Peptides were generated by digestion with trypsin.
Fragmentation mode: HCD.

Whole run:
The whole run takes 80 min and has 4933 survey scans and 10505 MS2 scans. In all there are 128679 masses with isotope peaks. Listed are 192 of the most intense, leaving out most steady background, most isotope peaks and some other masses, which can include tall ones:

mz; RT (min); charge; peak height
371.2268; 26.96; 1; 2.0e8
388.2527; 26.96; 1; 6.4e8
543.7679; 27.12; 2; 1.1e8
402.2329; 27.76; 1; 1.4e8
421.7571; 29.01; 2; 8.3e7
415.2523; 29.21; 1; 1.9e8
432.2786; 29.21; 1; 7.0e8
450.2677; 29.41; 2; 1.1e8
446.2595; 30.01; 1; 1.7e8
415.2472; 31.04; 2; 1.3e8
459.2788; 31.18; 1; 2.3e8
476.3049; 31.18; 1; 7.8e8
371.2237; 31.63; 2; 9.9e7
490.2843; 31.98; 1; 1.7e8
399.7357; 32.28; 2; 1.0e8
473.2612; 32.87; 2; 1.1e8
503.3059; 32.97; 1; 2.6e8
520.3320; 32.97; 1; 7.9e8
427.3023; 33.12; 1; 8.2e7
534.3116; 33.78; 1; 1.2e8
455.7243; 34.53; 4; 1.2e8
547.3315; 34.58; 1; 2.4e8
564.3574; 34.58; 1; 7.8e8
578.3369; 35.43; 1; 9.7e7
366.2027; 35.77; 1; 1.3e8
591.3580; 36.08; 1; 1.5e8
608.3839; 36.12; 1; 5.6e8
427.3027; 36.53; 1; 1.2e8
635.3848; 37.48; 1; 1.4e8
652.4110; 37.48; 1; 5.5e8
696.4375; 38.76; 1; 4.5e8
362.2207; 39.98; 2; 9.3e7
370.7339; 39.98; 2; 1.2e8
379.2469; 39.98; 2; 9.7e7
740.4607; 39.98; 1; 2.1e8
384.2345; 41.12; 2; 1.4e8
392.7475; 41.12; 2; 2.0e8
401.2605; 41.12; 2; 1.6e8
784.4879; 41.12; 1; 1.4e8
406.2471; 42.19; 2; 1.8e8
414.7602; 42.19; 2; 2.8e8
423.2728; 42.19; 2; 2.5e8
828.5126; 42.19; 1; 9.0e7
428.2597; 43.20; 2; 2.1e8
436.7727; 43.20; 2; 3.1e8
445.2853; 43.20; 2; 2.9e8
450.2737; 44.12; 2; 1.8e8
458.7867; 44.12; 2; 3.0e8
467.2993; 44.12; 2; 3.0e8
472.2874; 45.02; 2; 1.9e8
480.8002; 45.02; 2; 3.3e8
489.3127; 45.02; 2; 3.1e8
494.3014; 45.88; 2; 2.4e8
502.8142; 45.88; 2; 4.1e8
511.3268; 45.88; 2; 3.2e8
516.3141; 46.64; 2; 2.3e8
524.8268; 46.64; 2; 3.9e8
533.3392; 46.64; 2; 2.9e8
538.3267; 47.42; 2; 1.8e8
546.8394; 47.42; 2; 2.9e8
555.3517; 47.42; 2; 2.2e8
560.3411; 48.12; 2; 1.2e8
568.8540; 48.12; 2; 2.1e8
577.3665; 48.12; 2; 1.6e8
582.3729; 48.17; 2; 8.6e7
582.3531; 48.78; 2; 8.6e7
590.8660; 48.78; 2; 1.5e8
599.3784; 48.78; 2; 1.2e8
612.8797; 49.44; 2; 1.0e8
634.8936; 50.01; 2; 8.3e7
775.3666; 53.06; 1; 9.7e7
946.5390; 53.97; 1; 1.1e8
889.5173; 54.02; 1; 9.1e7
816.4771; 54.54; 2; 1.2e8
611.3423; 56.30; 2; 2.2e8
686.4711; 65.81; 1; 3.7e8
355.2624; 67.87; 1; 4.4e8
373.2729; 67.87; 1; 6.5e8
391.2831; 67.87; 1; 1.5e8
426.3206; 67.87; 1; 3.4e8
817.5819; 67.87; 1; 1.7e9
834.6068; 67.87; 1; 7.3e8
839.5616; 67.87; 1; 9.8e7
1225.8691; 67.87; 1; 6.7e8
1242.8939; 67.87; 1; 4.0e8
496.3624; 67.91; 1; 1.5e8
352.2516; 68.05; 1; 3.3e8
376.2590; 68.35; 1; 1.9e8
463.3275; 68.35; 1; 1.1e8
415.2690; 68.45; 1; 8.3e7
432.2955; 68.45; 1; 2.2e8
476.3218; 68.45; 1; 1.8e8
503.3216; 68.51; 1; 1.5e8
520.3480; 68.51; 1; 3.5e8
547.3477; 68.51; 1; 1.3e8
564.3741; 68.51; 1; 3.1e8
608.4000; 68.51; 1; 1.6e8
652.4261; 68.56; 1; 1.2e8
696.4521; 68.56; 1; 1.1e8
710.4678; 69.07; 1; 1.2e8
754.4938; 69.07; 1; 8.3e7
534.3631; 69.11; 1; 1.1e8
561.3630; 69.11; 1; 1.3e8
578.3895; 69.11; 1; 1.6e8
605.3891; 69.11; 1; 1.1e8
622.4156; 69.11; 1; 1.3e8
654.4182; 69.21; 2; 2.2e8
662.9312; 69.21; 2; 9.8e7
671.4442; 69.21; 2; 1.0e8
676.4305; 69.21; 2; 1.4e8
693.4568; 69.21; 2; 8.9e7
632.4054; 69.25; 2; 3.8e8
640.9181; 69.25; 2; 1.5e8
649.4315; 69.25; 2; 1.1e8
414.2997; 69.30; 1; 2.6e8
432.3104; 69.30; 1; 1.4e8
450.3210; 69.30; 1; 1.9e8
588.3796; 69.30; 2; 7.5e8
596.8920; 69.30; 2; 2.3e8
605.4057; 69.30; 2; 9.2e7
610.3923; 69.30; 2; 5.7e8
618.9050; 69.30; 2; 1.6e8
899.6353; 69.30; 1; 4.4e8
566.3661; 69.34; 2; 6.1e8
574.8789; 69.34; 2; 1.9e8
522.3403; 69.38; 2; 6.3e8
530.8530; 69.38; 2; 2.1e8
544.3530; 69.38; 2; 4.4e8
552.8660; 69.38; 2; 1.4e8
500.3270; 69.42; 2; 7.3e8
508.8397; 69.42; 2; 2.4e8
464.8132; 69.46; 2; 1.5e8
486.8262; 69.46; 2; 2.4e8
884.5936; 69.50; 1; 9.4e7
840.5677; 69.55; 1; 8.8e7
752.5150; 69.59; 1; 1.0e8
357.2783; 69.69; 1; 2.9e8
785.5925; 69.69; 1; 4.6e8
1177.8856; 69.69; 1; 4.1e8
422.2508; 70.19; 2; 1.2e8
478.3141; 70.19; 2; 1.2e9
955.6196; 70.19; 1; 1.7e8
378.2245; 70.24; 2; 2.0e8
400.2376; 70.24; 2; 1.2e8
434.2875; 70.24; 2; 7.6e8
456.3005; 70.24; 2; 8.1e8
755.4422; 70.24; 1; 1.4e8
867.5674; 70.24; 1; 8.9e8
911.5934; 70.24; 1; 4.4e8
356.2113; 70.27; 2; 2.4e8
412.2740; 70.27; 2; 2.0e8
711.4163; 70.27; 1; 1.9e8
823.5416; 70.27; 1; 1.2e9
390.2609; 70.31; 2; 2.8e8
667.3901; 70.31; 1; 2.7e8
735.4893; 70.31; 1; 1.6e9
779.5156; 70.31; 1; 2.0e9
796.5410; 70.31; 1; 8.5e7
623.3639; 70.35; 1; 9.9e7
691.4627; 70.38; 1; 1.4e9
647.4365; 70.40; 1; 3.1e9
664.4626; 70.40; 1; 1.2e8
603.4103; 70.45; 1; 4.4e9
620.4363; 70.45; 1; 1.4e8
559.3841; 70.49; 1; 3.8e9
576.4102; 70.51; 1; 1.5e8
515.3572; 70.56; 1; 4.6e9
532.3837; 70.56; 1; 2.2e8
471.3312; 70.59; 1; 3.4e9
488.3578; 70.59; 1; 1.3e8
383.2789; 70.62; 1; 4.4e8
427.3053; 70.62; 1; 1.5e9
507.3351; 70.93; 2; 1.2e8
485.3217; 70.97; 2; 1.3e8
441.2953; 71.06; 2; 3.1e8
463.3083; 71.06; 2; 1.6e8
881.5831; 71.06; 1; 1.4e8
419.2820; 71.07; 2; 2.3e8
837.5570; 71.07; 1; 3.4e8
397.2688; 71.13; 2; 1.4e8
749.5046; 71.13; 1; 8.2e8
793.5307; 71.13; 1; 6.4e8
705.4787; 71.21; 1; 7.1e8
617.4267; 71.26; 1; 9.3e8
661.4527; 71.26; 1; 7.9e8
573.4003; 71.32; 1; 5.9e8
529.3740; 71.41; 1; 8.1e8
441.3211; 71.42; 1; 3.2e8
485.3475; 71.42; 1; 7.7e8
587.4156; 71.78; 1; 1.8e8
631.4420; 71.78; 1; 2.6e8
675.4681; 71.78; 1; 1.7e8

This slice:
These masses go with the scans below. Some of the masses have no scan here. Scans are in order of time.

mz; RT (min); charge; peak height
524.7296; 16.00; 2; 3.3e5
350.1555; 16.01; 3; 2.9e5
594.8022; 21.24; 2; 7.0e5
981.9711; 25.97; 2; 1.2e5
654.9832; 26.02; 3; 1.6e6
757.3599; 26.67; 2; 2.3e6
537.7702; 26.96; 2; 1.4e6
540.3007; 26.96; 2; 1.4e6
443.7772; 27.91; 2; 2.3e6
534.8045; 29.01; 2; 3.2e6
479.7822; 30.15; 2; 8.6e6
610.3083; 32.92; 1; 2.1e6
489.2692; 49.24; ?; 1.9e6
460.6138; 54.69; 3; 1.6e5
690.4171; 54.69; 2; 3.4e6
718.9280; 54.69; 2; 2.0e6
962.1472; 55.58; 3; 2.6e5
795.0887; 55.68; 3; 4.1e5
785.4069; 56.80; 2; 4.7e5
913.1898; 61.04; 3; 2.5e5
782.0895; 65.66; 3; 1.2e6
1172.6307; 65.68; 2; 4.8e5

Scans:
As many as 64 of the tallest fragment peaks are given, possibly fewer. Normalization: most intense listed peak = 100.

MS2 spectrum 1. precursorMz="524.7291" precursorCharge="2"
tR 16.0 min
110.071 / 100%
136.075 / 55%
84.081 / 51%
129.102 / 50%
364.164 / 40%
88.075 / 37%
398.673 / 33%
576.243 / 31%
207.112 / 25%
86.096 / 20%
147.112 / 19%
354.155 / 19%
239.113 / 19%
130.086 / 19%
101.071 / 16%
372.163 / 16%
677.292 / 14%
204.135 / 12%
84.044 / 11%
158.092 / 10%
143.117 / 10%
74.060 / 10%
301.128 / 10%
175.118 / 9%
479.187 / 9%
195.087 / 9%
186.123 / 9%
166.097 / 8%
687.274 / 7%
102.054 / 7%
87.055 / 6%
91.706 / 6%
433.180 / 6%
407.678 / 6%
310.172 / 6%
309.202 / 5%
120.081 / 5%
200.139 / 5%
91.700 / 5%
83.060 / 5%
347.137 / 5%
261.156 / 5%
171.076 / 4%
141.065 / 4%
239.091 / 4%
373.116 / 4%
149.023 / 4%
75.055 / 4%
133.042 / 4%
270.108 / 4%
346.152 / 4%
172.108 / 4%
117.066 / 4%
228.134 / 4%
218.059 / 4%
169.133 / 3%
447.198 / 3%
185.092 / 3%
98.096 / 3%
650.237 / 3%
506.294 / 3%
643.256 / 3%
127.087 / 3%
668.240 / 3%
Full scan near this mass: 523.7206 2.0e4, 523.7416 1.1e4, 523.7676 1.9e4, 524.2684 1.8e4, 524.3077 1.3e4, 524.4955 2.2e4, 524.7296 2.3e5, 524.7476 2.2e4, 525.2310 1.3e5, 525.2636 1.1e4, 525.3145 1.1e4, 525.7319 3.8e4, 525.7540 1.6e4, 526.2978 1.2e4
Fragment matches:
mz,ion
147.11,y_1
204.14,y_2
364.16,y_3
479.19,y_4
576.24,y_5
677.29,y_6
407.68,y_7^2
372.16,b_3
129.10,y_1-H2O
130.09,y_1-NH3
186.12,y_2-H2O
346.15,y_3-H2O
347.14,y_3-NH3
398.67,y_7-H2O^2
354.16,b_3-H2O
207.11,a_2
218.06,C[Carbamidomethyl]G internal
239.11,HT internal
301.13,YH internal
373.12,PDC[Carbamidomethyl] internal
74.06,imm. T
84.08,imm. K-NH3
110.07,imm. H
133.04,imm. C(cam)
136.08,imm. Y
Matches:
1. AYHTPDC[Carbamidomethyl]GK | almost certain, 99%

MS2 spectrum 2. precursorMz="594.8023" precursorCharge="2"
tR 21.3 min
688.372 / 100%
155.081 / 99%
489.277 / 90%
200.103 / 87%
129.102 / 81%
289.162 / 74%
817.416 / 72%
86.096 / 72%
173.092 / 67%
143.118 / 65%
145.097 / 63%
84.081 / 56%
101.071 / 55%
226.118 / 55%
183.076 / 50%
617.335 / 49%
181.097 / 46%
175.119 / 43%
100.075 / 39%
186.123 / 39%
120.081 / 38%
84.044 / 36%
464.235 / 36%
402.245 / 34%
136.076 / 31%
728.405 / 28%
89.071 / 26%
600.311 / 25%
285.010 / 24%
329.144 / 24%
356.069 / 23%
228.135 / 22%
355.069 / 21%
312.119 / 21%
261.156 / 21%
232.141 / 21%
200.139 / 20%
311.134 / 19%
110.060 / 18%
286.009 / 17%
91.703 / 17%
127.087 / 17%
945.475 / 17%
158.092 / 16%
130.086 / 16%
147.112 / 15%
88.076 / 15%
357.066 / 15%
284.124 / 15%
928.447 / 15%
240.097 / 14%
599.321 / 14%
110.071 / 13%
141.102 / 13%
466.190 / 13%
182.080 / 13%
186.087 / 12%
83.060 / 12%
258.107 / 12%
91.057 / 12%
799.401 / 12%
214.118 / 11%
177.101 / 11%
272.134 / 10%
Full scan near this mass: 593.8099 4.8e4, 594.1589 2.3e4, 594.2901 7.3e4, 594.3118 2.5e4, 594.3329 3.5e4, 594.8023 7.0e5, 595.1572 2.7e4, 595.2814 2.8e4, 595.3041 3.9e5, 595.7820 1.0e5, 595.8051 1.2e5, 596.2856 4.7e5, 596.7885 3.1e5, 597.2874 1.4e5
Fragment matches:
mz,ion
175.12,y_1
232.14,y_2
289.16,y_3
402.25,y_4
489.28,y_5
617.34,y_6
688.37,y_7
817.42,y_8
945.48,y_9
173.09,b_2
158.09,y_1-NH3
272.13,y_3-NH3
599.32,y_6-H2O
600.31,y_6-NH3
799.40,y_8-H2O
928.45,y_9-NH3
464.24,y_9-H2O^2
155.08,b_2-H2O
226.12,b_3-H2O
145.10,a_2
200.10,AQ internal
228.14,LGG internal
240.10,QE-H2O internal
258.11,QE internal
311.13,AQE-H2O internal
329.14,AQE internal
84.04,imm. E-H2O
86.10,imm. L/I
101.07,imm. Q
Matches:
1. ATAQEAQSLGGR | almost certain, 99%

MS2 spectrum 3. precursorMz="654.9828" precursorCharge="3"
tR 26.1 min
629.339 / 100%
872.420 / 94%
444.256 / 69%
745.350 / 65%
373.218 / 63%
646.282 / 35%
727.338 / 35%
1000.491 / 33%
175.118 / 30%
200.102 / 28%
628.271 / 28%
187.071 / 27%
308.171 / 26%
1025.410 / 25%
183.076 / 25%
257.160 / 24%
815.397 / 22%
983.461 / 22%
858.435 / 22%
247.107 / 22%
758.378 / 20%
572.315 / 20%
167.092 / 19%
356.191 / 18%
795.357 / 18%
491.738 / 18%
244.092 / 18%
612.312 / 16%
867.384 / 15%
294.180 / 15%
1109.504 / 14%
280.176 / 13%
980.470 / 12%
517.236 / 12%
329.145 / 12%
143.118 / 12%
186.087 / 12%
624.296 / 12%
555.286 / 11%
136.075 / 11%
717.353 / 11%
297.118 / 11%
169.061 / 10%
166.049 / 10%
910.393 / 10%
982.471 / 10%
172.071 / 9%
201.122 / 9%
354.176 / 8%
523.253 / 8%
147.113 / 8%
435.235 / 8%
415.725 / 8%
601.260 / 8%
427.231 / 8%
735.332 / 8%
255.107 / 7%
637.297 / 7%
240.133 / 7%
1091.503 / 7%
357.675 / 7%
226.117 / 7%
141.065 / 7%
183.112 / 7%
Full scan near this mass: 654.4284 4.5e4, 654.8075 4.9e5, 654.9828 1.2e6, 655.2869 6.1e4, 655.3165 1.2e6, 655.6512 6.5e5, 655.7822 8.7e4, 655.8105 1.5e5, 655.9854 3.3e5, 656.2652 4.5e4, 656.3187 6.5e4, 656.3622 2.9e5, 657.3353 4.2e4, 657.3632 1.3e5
Fragment matches:
mz,ion
175.12,y_1
373.22,y_3
444.26,y_4
572.32,y_5
629.34,y_6
758.38,y_7
815.40,y_8
872.42,y_9
187.07,b_1
356.19,y_3-NH3
427.23,y_4-NH3
555.29,y_5-NH3
612.31,y_6-NH3
982.47,y_10-H2O
983.46,y_10-NH3
491.74,y_10-H2O^2
172.07,GN internal
186.09,QG internal
200.10,QA internal
244.09,GGE internal
354.18,GQAP internal
136.08,imm. Y
Matches:
1. [Carbamidomethyl]-EVYMGNVIQGGEGQAPTR | highly likely, 90%

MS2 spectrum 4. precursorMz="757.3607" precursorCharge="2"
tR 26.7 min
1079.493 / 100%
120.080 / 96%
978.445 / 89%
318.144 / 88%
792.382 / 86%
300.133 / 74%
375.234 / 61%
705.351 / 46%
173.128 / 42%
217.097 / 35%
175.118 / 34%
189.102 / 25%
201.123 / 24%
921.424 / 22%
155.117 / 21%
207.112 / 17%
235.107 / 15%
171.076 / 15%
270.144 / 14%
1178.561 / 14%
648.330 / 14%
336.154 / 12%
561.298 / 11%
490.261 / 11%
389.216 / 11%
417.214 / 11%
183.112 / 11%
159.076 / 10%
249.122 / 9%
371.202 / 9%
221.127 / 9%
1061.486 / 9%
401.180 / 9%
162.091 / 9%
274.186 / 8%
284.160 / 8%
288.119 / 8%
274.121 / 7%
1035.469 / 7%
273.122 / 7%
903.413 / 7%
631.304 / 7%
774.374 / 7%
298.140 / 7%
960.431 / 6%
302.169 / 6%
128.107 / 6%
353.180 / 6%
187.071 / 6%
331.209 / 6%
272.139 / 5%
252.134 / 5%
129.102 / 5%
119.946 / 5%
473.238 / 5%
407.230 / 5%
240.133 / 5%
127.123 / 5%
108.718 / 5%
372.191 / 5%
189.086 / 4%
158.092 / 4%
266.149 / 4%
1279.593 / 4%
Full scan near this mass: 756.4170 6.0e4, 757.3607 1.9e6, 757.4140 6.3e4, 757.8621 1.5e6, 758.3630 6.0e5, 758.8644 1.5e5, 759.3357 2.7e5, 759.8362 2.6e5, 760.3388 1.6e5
Fragment matches:
mz,ion
175.12,y_1
274.19,y_2
375.23,y_3
490.26,y_4
561.30,y_5
648.33,y_6
705.35,y_7
353.18,y_7^2
792.38,y_8
921.42,y_9
978.45,y_10
1079.49,y_11
1178.56,y_12
235.11,b_2
336.15,b_3
158.09,y_1-NH3
473.24,y_4-NH3
631.30,y_6-NH3
774.37,y_8-H2O
903.41,y_9-H2O
960.43,y_10-H2O
1061.49,y_11-H2O
217.10,b_2-H2O
318.14,b_3-H2O
417.21,b_4-H2O
207.11,a_2
159.08,TG internal
171.08,ST-H2O internal
173.13,TV-CO internal
183.11,TV-H2O internal
187.07,GE internal
189.09,ST internal
201.12,TV internal
284.16,TVT-H2O internal
288.12,TGE internal
302.17,TVT internal
120.08,imm. F
Matches:
1. FSTVTGESGSADTVR | almost certain, 99%

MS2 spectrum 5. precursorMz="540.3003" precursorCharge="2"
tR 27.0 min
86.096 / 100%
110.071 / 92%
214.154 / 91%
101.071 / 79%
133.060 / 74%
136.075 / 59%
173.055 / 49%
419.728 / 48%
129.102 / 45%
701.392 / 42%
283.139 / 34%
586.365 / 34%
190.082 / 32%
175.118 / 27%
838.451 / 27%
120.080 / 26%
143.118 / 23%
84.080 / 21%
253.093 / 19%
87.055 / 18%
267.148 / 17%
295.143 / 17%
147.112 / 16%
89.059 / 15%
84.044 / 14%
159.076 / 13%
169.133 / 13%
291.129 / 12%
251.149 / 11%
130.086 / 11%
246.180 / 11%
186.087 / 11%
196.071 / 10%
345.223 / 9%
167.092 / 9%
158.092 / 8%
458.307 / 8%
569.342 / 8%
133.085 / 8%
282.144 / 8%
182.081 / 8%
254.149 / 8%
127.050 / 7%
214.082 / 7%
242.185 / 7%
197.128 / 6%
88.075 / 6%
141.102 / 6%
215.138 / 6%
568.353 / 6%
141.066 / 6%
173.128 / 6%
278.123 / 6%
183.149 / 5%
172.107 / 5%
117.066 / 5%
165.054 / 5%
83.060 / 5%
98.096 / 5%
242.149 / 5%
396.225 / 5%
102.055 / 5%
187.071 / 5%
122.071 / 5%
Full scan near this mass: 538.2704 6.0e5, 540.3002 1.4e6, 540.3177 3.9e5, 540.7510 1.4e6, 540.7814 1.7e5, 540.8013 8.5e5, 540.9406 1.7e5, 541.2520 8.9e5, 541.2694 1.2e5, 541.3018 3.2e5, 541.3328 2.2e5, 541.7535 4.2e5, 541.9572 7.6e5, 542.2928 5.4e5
Fragment matches:
mz,ion
175.12,y_1
345.22,y_3
458.31,y_4
586.37,y_5
701.39,y_6
838.45,y_7
419.73,y_7^2
242.15,b_2
158.09,y_1-NH3
569.34,y_5-NH3
101.07,a_1
214.15,a_2
251.15,LH internal
253.09,HD internal
84.04,imm. Q-NH3
86.10,imm. L/I
110.07,imm. H
Matches:
1. [Carbamidomethyl]-ALHDQLGLR | more likely than not, 65%

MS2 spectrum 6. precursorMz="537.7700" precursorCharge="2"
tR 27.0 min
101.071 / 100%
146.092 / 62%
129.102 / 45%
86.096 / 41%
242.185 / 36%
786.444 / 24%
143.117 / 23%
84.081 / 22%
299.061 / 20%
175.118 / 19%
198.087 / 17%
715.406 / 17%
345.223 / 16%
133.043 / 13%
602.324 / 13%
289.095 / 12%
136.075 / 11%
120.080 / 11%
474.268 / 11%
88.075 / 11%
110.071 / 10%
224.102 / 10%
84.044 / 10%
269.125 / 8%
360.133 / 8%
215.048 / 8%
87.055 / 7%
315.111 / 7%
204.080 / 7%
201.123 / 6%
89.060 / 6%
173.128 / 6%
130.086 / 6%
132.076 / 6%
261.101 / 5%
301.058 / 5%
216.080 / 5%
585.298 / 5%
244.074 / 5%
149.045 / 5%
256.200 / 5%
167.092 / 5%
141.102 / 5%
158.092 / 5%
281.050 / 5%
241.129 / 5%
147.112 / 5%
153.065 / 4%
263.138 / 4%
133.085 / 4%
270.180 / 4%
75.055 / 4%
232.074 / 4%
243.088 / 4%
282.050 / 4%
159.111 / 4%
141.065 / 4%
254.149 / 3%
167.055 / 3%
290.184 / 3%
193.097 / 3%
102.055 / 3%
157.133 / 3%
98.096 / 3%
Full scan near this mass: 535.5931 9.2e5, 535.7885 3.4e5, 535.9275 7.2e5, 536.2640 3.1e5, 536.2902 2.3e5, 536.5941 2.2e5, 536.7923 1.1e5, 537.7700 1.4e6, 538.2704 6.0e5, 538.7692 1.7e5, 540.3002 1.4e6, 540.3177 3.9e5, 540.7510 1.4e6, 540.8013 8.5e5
Fragment matches:
mz,ion
175.12,y_1
345.22,y_3
474.27,y_4
602.32,y_5
715.41,y_6
786.44,y_7
289.10,b_2
360.13,b_3
158.09,y_1-NH3
585.30,y_5-NH3
101.07,a_1
261.10,a_2
84.04,imm. E-H2O
86.10,imm. L/I
102.06,imm. E
133.04,imm. C(cam)
Matches:
1. [Carbamidomethyl]-AC[Carbamidomethyl]ALQEGLR | highly likely, 90%

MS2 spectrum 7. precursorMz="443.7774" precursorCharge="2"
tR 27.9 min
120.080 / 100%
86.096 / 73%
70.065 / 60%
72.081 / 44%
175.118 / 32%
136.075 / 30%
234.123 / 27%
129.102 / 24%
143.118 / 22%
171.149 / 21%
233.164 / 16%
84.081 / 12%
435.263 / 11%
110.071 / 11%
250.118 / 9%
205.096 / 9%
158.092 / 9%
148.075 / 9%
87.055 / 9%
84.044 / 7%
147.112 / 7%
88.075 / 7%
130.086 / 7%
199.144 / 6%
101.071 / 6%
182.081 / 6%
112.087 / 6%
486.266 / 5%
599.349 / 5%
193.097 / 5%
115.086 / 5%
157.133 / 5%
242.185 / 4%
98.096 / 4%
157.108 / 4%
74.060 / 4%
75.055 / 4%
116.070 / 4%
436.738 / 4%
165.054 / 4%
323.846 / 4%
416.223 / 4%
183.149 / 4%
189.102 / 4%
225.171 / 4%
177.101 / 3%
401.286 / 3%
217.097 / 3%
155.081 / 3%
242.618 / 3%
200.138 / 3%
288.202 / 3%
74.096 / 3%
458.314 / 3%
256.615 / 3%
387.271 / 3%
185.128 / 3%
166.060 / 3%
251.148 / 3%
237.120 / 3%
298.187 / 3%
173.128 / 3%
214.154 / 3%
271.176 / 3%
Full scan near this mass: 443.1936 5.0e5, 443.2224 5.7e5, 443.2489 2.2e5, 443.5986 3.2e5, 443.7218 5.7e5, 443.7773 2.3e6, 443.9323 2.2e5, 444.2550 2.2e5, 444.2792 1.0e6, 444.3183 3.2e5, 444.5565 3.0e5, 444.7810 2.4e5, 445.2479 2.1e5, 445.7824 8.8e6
Fragment matches: no ion series assigned
Matches: no peptide assigned

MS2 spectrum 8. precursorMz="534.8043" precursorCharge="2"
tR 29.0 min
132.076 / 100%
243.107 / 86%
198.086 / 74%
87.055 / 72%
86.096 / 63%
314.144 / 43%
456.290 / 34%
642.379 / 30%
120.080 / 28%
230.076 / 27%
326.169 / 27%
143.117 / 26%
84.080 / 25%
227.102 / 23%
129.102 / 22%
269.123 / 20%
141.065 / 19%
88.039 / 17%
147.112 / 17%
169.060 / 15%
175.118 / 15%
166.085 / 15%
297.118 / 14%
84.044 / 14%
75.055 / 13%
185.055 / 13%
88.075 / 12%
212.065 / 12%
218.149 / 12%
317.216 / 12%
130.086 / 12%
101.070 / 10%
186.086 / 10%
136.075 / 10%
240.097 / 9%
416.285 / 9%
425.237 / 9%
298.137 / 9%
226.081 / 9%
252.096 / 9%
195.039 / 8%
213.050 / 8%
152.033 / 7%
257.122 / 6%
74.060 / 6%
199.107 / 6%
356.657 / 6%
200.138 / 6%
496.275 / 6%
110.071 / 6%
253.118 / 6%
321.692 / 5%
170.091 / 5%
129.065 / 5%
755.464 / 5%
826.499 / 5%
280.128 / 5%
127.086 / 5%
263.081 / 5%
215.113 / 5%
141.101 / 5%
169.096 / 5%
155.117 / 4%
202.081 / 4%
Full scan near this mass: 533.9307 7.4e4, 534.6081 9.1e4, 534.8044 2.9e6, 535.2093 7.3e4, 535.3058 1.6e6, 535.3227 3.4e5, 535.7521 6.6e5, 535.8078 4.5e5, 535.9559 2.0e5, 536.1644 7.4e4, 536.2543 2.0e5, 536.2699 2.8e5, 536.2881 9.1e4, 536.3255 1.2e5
Fragment matches:
mz,ion
147.11,y_1
218.15,y_2
317.22,y_3
416.29,y_4
642.38,y_6
321.69,y_6^2
755.46,y_7
826.50,y_8
243.11,b_2
314.14,b_3
129.10,y_1-H2O
130.09,y_1-NH3
200.14,y_2-H2O
226.08,b_2-NH3
297.12,b_3-NH3
87.06,a_1
215.11,a_2
326.17,PEV internal
425.24,PEVV internal
496.28,PEVVA internal
84.04,imm. E-H2O
84.08,imm. K-NH3
86.10,imm. L/I
101.07,imm. Q
Matches:
1. [Carbamidomethyl]-GQALPEVVAK | more likely than not, 65%

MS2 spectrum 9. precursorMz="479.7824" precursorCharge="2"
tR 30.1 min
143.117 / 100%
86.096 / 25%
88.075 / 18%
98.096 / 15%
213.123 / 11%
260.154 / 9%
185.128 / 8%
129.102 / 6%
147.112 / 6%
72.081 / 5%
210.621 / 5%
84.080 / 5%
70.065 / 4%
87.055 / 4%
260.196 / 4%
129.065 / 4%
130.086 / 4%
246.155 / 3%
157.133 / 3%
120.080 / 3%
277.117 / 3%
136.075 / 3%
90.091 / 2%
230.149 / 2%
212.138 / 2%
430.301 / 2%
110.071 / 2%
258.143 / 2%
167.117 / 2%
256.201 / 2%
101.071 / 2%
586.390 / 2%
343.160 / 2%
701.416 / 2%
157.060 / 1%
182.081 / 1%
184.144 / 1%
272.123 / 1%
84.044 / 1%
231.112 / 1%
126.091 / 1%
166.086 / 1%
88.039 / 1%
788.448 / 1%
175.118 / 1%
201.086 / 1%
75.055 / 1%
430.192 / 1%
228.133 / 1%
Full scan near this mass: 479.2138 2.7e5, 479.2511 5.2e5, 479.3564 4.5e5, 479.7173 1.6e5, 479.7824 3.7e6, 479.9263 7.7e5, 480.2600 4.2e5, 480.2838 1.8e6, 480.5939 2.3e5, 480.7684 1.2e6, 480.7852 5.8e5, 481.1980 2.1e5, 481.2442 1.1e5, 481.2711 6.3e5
Fragment matches:
mz,ion
147.11,y_1
260.20,y_2
430.30,y_4
586.39,y_6
701.42,y_7
788.45,y_8
258.14,b_2
430.19,b_4
129.10,y_1-H2O
130.09,y_1-NH3
143.12,a_1
230.15,a_2
228.13,GVA internal
272.12,DGV internal
343.16,DGVA internal
72.08,imm. V
84.08,imm. K-NH3
86.10,imm. L/I
88.04,imm. D
Matches:
1. [Carbamidomethyl]-LSDGVAVLK | more likely than not, 75%

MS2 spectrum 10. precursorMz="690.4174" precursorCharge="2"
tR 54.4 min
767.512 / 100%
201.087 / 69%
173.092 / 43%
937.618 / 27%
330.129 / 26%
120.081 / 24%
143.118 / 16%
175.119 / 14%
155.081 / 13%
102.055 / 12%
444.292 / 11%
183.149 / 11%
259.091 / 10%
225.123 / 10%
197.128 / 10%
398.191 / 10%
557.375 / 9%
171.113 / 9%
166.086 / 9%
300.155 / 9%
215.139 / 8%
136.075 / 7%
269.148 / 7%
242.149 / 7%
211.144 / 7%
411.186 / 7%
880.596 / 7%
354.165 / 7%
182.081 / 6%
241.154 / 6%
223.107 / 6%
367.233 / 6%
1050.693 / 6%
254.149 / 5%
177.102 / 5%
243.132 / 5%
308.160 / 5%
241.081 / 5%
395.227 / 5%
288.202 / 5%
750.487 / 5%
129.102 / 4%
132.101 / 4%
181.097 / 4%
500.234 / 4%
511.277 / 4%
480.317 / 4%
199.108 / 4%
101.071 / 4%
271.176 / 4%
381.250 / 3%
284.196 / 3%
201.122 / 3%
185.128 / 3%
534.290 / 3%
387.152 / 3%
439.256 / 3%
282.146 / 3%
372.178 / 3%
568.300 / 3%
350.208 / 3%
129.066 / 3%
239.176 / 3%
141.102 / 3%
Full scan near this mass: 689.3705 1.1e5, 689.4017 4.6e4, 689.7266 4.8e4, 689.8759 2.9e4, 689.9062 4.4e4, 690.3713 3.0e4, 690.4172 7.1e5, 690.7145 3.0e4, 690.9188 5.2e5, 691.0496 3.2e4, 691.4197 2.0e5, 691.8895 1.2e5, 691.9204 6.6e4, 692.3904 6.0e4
Fragment matches:
mz,ion
175.12,y_1
288.20,y_2
444.29,y_4
557.38,y_5
767.51,y_7
880.60,y_8
937.62,y_9
1050.69,y_10
201.09,b_2
330.13,b_3
500.23,b_5
271.18,y_2-NH3
750.49,y_7-NH3
173.09,a_2
143.12,LG-CO internal
171.11,LG internal
183.15,LP-CO internal
211.14,LP internal
215.14,EL-CO internal
225.12,EL-H2O internal
241.08,EE-H2O internal
243.13,EL internal
259.09,EE internal
282.15,ELG-H2O internal
284.20,LGL internal
300.16,ELG internal
354.17,EEL-H2O internal
372.18,EEL internal
381.25,LGLP internal
480.32,PILGV internal
102.06,imm. E
Matches:
1. AEELGLPILGVLR | almost certain, 99%

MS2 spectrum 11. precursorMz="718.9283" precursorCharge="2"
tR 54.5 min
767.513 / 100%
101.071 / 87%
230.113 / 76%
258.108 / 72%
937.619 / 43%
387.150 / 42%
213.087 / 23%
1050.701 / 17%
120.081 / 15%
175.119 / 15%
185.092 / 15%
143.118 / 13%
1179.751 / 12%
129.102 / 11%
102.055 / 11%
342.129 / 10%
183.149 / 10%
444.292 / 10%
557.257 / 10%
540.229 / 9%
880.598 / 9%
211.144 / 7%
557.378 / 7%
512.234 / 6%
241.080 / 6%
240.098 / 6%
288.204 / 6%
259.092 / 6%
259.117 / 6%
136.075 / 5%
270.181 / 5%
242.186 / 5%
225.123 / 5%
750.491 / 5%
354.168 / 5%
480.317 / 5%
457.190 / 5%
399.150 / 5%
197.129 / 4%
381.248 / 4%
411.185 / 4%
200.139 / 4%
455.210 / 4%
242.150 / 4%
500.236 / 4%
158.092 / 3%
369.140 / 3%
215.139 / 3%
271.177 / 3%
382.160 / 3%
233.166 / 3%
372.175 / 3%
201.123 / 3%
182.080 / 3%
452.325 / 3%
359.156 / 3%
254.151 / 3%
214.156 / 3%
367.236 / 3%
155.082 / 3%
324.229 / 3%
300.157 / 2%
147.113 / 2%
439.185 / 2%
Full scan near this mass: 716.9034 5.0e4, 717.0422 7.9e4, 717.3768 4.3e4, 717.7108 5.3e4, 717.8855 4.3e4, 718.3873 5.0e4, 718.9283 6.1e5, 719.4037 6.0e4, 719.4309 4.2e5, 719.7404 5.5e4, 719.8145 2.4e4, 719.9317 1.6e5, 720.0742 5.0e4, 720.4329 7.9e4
Relative to scan 10, this peptide measures about 57.02 Da heavier. Recurring here: that scan's y_1, y_2, y_4, y_5, y_7, y_8, y_9 and y_10. Moved by the same mass: that scan's b_2 to 258.11, b_3 to 387.15, b_5 to 557.26.
Fragment matches:
mz,ion
175.12,y_1
288.20,y_2
444.29,y_4
557.38,y_5
767.51,y_7
880.60,y_8
937.62,y_9
1050.70,y_10
1179.75,y_11
258.11,b_2
387.15,b_3
500.24,b_4
557.26,b_5
158.09,y_1-NH3
271.18,y_2-NH3
750.49,y_7-NH3
240.10,b_2-H2O
369.14,b_3-H2O
101.07,a_1
230.11,a_2
359.16,a_3
183.15,LP-CO internal
211.14,LP internal
241.08,EE-H2O internal
259.09,EE internal
270.18,LGV internal
300.16,ELG internal
324.23,LPI internal
354.17,EEL-H2O internal
372.18,EEL internal
381.25,LGLP internal
480.32,PILGV internal
102.06,imm. E
Matches:
1. [Carbamidomethyl]-AEELGLPILGVLR | about even, 55%
2. AE[Carbamidomethyl]ELGLPILGVLR | less likely, 10%
The site of the modification is ambiguous.

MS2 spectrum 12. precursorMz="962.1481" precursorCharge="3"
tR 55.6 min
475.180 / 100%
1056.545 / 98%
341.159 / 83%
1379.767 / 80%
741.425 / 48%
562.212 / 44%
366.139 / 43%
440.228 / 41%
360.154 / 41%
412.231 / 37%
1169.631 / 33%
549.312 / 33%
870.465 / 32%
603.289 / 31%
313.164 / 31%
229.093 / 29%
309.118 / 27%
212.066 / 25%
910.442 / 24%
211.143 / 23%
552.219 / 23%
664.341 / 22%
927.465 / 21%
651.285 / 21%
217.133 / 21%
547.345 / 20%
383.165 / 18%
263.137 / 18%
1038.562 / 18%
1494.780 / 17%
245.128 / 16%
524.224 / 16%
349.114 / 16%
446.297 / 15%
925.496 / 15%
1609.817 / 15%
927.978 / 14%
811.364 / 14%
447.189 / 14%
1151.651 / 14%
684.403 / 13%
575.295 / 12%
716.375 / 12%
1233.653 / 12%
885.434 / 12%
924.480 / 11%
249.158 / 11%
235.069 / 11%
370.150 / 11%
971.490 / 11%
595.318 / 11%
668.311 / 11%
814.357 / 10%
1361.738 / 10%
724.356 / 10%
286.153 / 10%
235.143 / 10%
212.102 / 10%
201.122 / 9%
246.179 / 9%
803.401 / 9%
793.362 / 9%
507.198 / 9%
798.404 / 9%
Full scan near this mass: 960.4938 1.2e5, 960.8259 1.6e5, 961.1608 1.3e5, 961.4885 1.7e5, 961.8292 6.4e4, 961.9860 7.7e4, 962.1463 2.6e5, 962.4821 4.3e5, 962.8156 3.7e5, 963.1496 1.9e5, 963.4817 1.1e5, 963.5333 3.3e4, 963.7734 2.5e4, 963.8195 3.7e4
Fragment matches:
mz,ion
246.18,y_2
446.30,y_4
547.35,y_5
684.40,y_6
741.43,y_7
870.47,y_8
1056.55,y_9
1169.63,y_10
1379.77,y_12
1494.78,y_13
1609.82,y_14
927.47,y_16^2
229.09,b_2
383.17,b_4
668.31,b_6
1361.74,y_12-H2O
212.07,b_2-NH3
309.12,b_3-NH3
366.14,b_4-NH3
552.22,b_5-NH3
651.29,b_6-NH3
814.36,b_7-NH3
201.12,IS internal
211.14,PL internal
212.10,NP internal
217.13,PF-CO internal
235.14,VY-CO internal
245.13,PF internal
263.14,VY internal
286.15,WV internal
341.16,PGW internal
360.15,PFD internal
440.23,PGWV internal
447.19,SPFD internal
475.18,PFDD internal
603.29,PGWVY internal
716.38,PGWVYI internal
Matches:
1. NNPGWVYISPFDDPLIWEGHTSLVK | almost certain, 99%

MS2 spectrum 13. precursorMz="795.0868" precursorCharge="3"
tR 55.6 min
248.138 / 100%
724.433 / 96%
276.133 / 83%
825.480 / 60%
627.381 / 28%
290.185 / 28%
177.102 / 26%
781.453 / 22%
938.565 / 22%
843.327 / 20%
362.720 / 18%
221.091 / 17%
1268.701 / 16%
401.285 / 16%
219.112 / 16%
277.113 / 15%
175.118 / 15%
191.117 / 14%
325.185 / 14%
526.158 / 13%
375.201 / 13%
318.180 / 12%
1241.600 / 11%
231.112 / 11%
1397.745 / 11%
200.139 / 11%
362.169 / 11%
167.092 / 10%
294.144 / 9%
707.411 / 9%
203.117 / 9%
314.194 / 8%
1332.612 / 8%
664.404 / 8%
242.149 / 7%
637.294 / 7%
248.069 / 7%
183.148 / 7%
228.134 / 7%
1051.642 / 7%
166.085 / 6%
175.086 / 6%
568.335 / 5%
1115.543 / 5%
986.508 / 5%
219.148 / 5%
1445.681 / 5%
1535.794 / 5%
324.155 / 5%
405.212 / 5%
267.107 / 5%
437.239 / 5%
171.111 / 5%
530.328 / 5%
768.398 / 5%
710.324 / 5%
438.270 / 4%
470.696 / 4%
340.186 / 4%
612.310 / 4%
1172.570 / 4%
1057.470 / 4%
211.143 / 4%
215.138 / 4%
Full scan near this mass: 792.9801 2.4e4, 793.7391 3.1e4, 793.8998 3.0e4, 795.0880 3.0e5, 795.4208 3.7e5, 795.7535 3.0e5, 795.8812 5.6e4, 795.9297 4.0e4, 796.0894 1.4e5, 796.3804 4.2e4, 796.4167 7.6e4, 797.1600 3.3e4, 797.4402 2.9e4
Fragment matches:
mz,ion
175.12,y_1
401.29,y_3
530.33,y_4
627.38,y_5
314.19,y_5^2
724.43,y_6
362.72,y_6^2
825.48,y_7
938.57,y_8
1051.64,y_9
1268.70,y_11
1397.75,y_12
276.13,b_2
375.20,b_3
637.29,b_5
986.51,b_8
1115.54,b_9
1172.57,b_10
1332.61,b_11
1445.68,b_12
707.41,y_6-NH3
248.14,a_2
215.14,IT internal
267.11,HE internal
324.16,PPE internal
340.19,PEL internal
362.17,VFD internal
437.24,PPEL internal
Matches:
1. [Carbamidomethyl]-AFVFDVLHEGC[Carbamidomethyl]LITPPELLR | more likely than not, 75%

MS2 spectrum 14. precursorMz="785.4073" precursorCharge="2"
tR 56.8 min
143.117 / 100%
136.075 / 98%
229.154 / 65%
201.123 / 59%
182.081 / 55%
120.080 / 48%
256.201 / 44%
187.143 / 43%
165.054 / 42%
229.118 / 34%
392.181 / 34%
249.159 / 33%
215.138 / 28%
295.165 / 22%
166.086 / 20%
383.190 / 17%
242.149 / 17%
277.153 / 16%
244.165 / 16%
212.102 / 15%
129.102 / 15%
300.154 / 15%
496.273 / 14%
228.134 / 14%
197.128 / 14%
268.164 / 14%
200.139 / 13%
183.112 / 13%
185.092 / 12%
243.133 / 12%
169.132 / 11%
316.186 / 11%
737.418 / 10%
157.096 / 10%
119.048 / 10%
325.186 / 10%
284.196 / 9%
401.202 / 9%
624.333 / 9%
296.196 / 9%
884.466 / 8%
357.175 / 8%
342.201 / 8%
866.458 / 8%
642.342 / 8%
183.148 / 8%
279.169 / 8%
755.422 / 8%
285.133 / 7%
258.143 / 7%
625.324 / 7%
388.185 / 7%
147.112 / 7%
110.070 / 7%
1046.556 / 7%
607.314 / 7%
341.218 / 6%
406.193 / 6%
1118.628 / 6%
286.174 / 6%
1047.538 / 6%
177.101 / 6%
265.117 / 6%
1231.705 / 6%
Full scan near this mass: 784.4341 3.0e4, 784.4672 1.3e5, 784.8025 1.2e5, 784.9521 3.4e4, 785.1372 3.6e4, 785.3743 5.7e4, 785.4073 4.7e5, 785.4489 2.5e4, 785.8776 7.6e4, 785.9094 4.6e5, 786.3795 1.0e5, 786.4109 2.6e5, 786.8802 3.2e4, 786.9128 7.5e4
Fragment matches:
mz,ion
182.08,y_1
295.17,y_2
215.14,b_2
286.17,b_3
401.20,b_4
642.34,b_6
755.42,b_7
884.47,b_8
1047.54,b_9
277.15,y_2-H2O
392.18,y_3-H2O
197.13,b_2-H2O
268.16,b_3-H2O
383.19,b_4-H2O
496.27,b_5-H2O
624.33,b_6-H2O
625.32,b_6-NH3
737.42,b_7-H2O
866.46,b_8-H2O
187.14,a_2
300.15,LAD internal
342.20,LDL internal
357.18,DLQ internal
388.19,LEY-H2O internal
406.19,LEY internal
136.08,imm. Y
Matches:
1. TLADLQLEYLDLY | almost certain, 99%

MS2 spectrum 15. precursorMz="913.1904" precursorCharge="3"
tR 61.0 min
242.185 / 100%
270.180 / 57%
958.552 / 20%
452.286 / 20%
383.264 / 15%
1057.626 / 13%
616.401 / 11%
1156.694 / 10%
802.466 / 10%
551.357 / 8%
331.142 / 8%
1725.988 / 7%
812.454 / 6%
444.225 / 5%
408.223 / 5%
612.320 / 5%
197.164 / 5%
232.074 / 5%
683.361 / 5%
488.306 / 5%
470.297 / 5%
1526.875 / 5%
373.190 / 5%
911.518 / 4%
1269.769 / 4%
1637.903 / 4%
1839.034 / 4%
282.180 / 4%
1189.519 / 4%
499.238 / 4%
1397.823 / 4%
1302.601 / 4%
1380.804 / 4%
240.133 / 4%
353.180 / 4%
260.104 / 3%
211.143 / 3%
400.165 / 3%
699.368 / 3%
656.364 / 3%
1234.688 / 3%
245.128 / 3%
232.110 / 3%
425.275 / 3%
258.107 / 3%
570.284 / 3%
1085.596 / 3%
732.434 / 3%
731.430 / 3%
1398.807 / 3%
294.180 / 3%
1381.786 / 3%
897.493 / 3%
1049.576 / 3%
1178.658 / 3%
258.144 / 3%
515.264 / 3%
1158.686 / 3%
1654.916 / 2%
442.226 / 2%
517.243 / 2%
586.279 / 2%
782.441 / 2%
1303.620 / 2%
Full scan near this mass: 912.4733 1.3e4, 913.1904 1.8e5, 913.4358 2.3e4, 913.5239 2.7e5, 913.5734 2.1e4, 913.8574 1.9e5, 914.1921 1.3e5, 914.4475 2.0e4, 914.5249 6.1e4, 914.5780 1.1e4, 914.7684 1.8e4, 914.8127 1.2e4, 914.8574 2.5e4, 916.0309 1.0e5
Fragment matches:
mz,ion
488.31,y_4
616.40,y_5
731.43,y_6
802.47,y_7
958.55,y_9
1057.63,y_10
1156.69,y_11
1269.77,y_12
1397.82,y_13
1526.88,y_14
1654.92,y_15
1725.99,y_16
1839.03,y_17
1049.58,y_19^2
1234.69,y_23^2
270.18,b_2
383.26,b_3
470.30,b_4
1380.80,y_13-NH3
1637.90,y_15-NH3
911.52,y_17-NH3^2
452.29,b_4-H2O
551.36,b_5-H2O
242.19,a_2
232.07,AC[Carbamidomethyl] internal
232.11,C[Carbamidomethyl]V-CO internal
240.13,SVA-H2O internal
258.11,QE internal
258.14,SVA internal
260.10,C[Carbamidomethyl]V internal
331.14,VAC[Carbamidomethyl] internal
373.19,C[Carbamidomethyl]VL internal
442.23,LAQE internal
444.23,AC[Carbamidomethyl]VL internal
Matches:
1. [Carbamidomethyl]-VLLSVAC[Carbamidomethyl]VLAQEQLVVGVADKDLLK | more likely than not, 70%

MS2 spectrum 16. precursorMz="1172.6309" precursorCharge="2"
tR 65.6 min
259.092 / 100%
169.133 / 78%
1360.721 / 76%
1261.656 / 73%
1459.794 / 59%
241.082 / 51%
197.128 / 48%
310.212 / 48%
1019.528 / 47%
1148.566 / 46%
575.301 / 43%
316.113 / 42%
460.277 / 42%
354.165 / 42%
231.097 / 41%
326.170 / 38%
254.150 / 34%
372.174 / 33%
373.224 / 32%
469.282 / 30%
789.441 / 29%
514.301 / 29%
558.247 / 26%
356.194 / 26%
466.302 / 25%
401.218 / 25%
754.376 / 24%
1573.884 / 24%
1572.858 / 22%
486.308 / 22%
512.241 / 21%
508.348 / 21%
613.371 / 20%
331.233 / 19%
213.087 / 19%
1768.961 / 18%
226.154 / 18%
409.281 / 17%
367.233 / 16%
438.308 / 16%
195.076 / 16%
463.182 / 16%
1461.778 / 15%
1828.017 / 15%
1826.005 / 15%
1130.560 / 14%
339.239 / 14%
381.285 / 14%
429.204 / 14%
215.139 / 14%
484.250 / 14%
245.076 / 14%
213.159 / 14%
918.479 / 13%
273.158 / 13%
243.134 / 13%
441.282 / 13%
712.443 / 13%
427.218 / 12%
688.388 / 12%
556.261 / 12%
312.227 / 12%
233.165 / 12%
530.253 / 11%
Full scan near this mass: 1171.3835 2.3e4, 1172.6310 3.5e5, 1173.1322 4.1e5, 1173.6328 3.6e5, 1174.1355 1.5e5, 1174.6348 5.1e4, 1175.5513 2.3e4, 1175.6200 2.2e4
Fragment matches:
mz,ion
331.23,y_3
460.28,y_4
575.30,y_5
688.39,y_6
789.44,y_7
918.48,y_8
1019.53,y_9
1148.57,y_10
1261.66,y_11
1360.72,y_12
1459.79,y_13
1572.86,y_14
1768.96,y_16
1826.01,y_17
259.09,b_2
372.17,b_3
1130.56,y_10-H2O
241.08,b_2-H2O
354.17,b_3-H2O
558.25,b_5-H2O
754.38,b_7-H2O
231.10,a_2
169.13,PV-CO internal
197.13,PV internal
213.16,VL internal
215.14,TL internal
243.13,EI internal
245.08,DE internal
254.15,GPV internal
310.21,PVL internal
312.23,VLV internal
316.11,DEA internal
367.23,GPVL internal
401.22,FGPV internal
409.28,PVLV internal
508.35,PVLVV internal
Matches:
1. EEIFGPVLVVLETETLDEAIK | almost certain, 99%

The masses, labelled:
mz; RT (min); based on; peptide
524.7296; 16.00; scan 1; AYHTPDC[Carbamidomethyl]GK
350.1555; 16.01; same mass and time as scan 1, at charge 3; AYHTPDC[Carbamidomethyl]GK
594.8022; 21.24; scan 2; ATAQEAQSLGGR
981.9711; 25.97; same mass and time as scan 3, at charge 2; [Carbamidomethyl]-EVYMGNVIQGGEGQAPTR
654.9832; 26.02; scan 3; [Carbamidomethyl]-EVYMGNVIQGGEGQAPTR
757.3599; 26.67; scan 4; FSTVTGESGSADTVR
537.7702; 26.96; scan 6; [Carbamidomethyl]-AC[Carbamidomethyl]ALQEGLR
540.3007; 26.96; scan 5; [Carbamidomethyl]-ALHDQLGLR (uncertain)
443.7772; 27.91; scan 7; unknown
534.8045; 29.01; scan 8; [Carbamidomethyl]-GQALPEVVAK (uncertain)
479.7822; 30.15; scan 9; [Carbamidomethyl]-LSDGVAVLK (uncertain)
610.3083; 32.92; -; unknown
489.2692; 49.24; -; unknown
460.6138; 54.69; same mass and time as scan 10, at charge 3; AEELGLPILGVLR
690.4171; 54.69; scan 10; AEELGLPILGVLR
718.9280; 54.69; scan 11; [Carbamidomethyl]-AEELGLPILGVLR (uncertain)
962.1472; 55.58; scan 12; NNPGWVYISPFDDPLIWEGHTSLVK
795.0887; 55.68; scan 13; [Carbamidomethyl]-AFVFDVLHEGC[Carbamidomethyl]LITPPELLR (uncertain)
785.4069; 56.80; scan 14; TLADLQLEYLDLY
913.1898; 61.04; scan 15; [Carbamidomethyl]-VLLSVAC[Carbamidomethyl]VLAQEQLVVGVADKDLLK (uncertain)
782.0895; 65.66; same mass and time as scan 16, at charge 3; EEIFGPVLVVLETETLDEAIK
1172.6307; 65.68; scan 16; EEIFGPVLVVLETETLDEAIK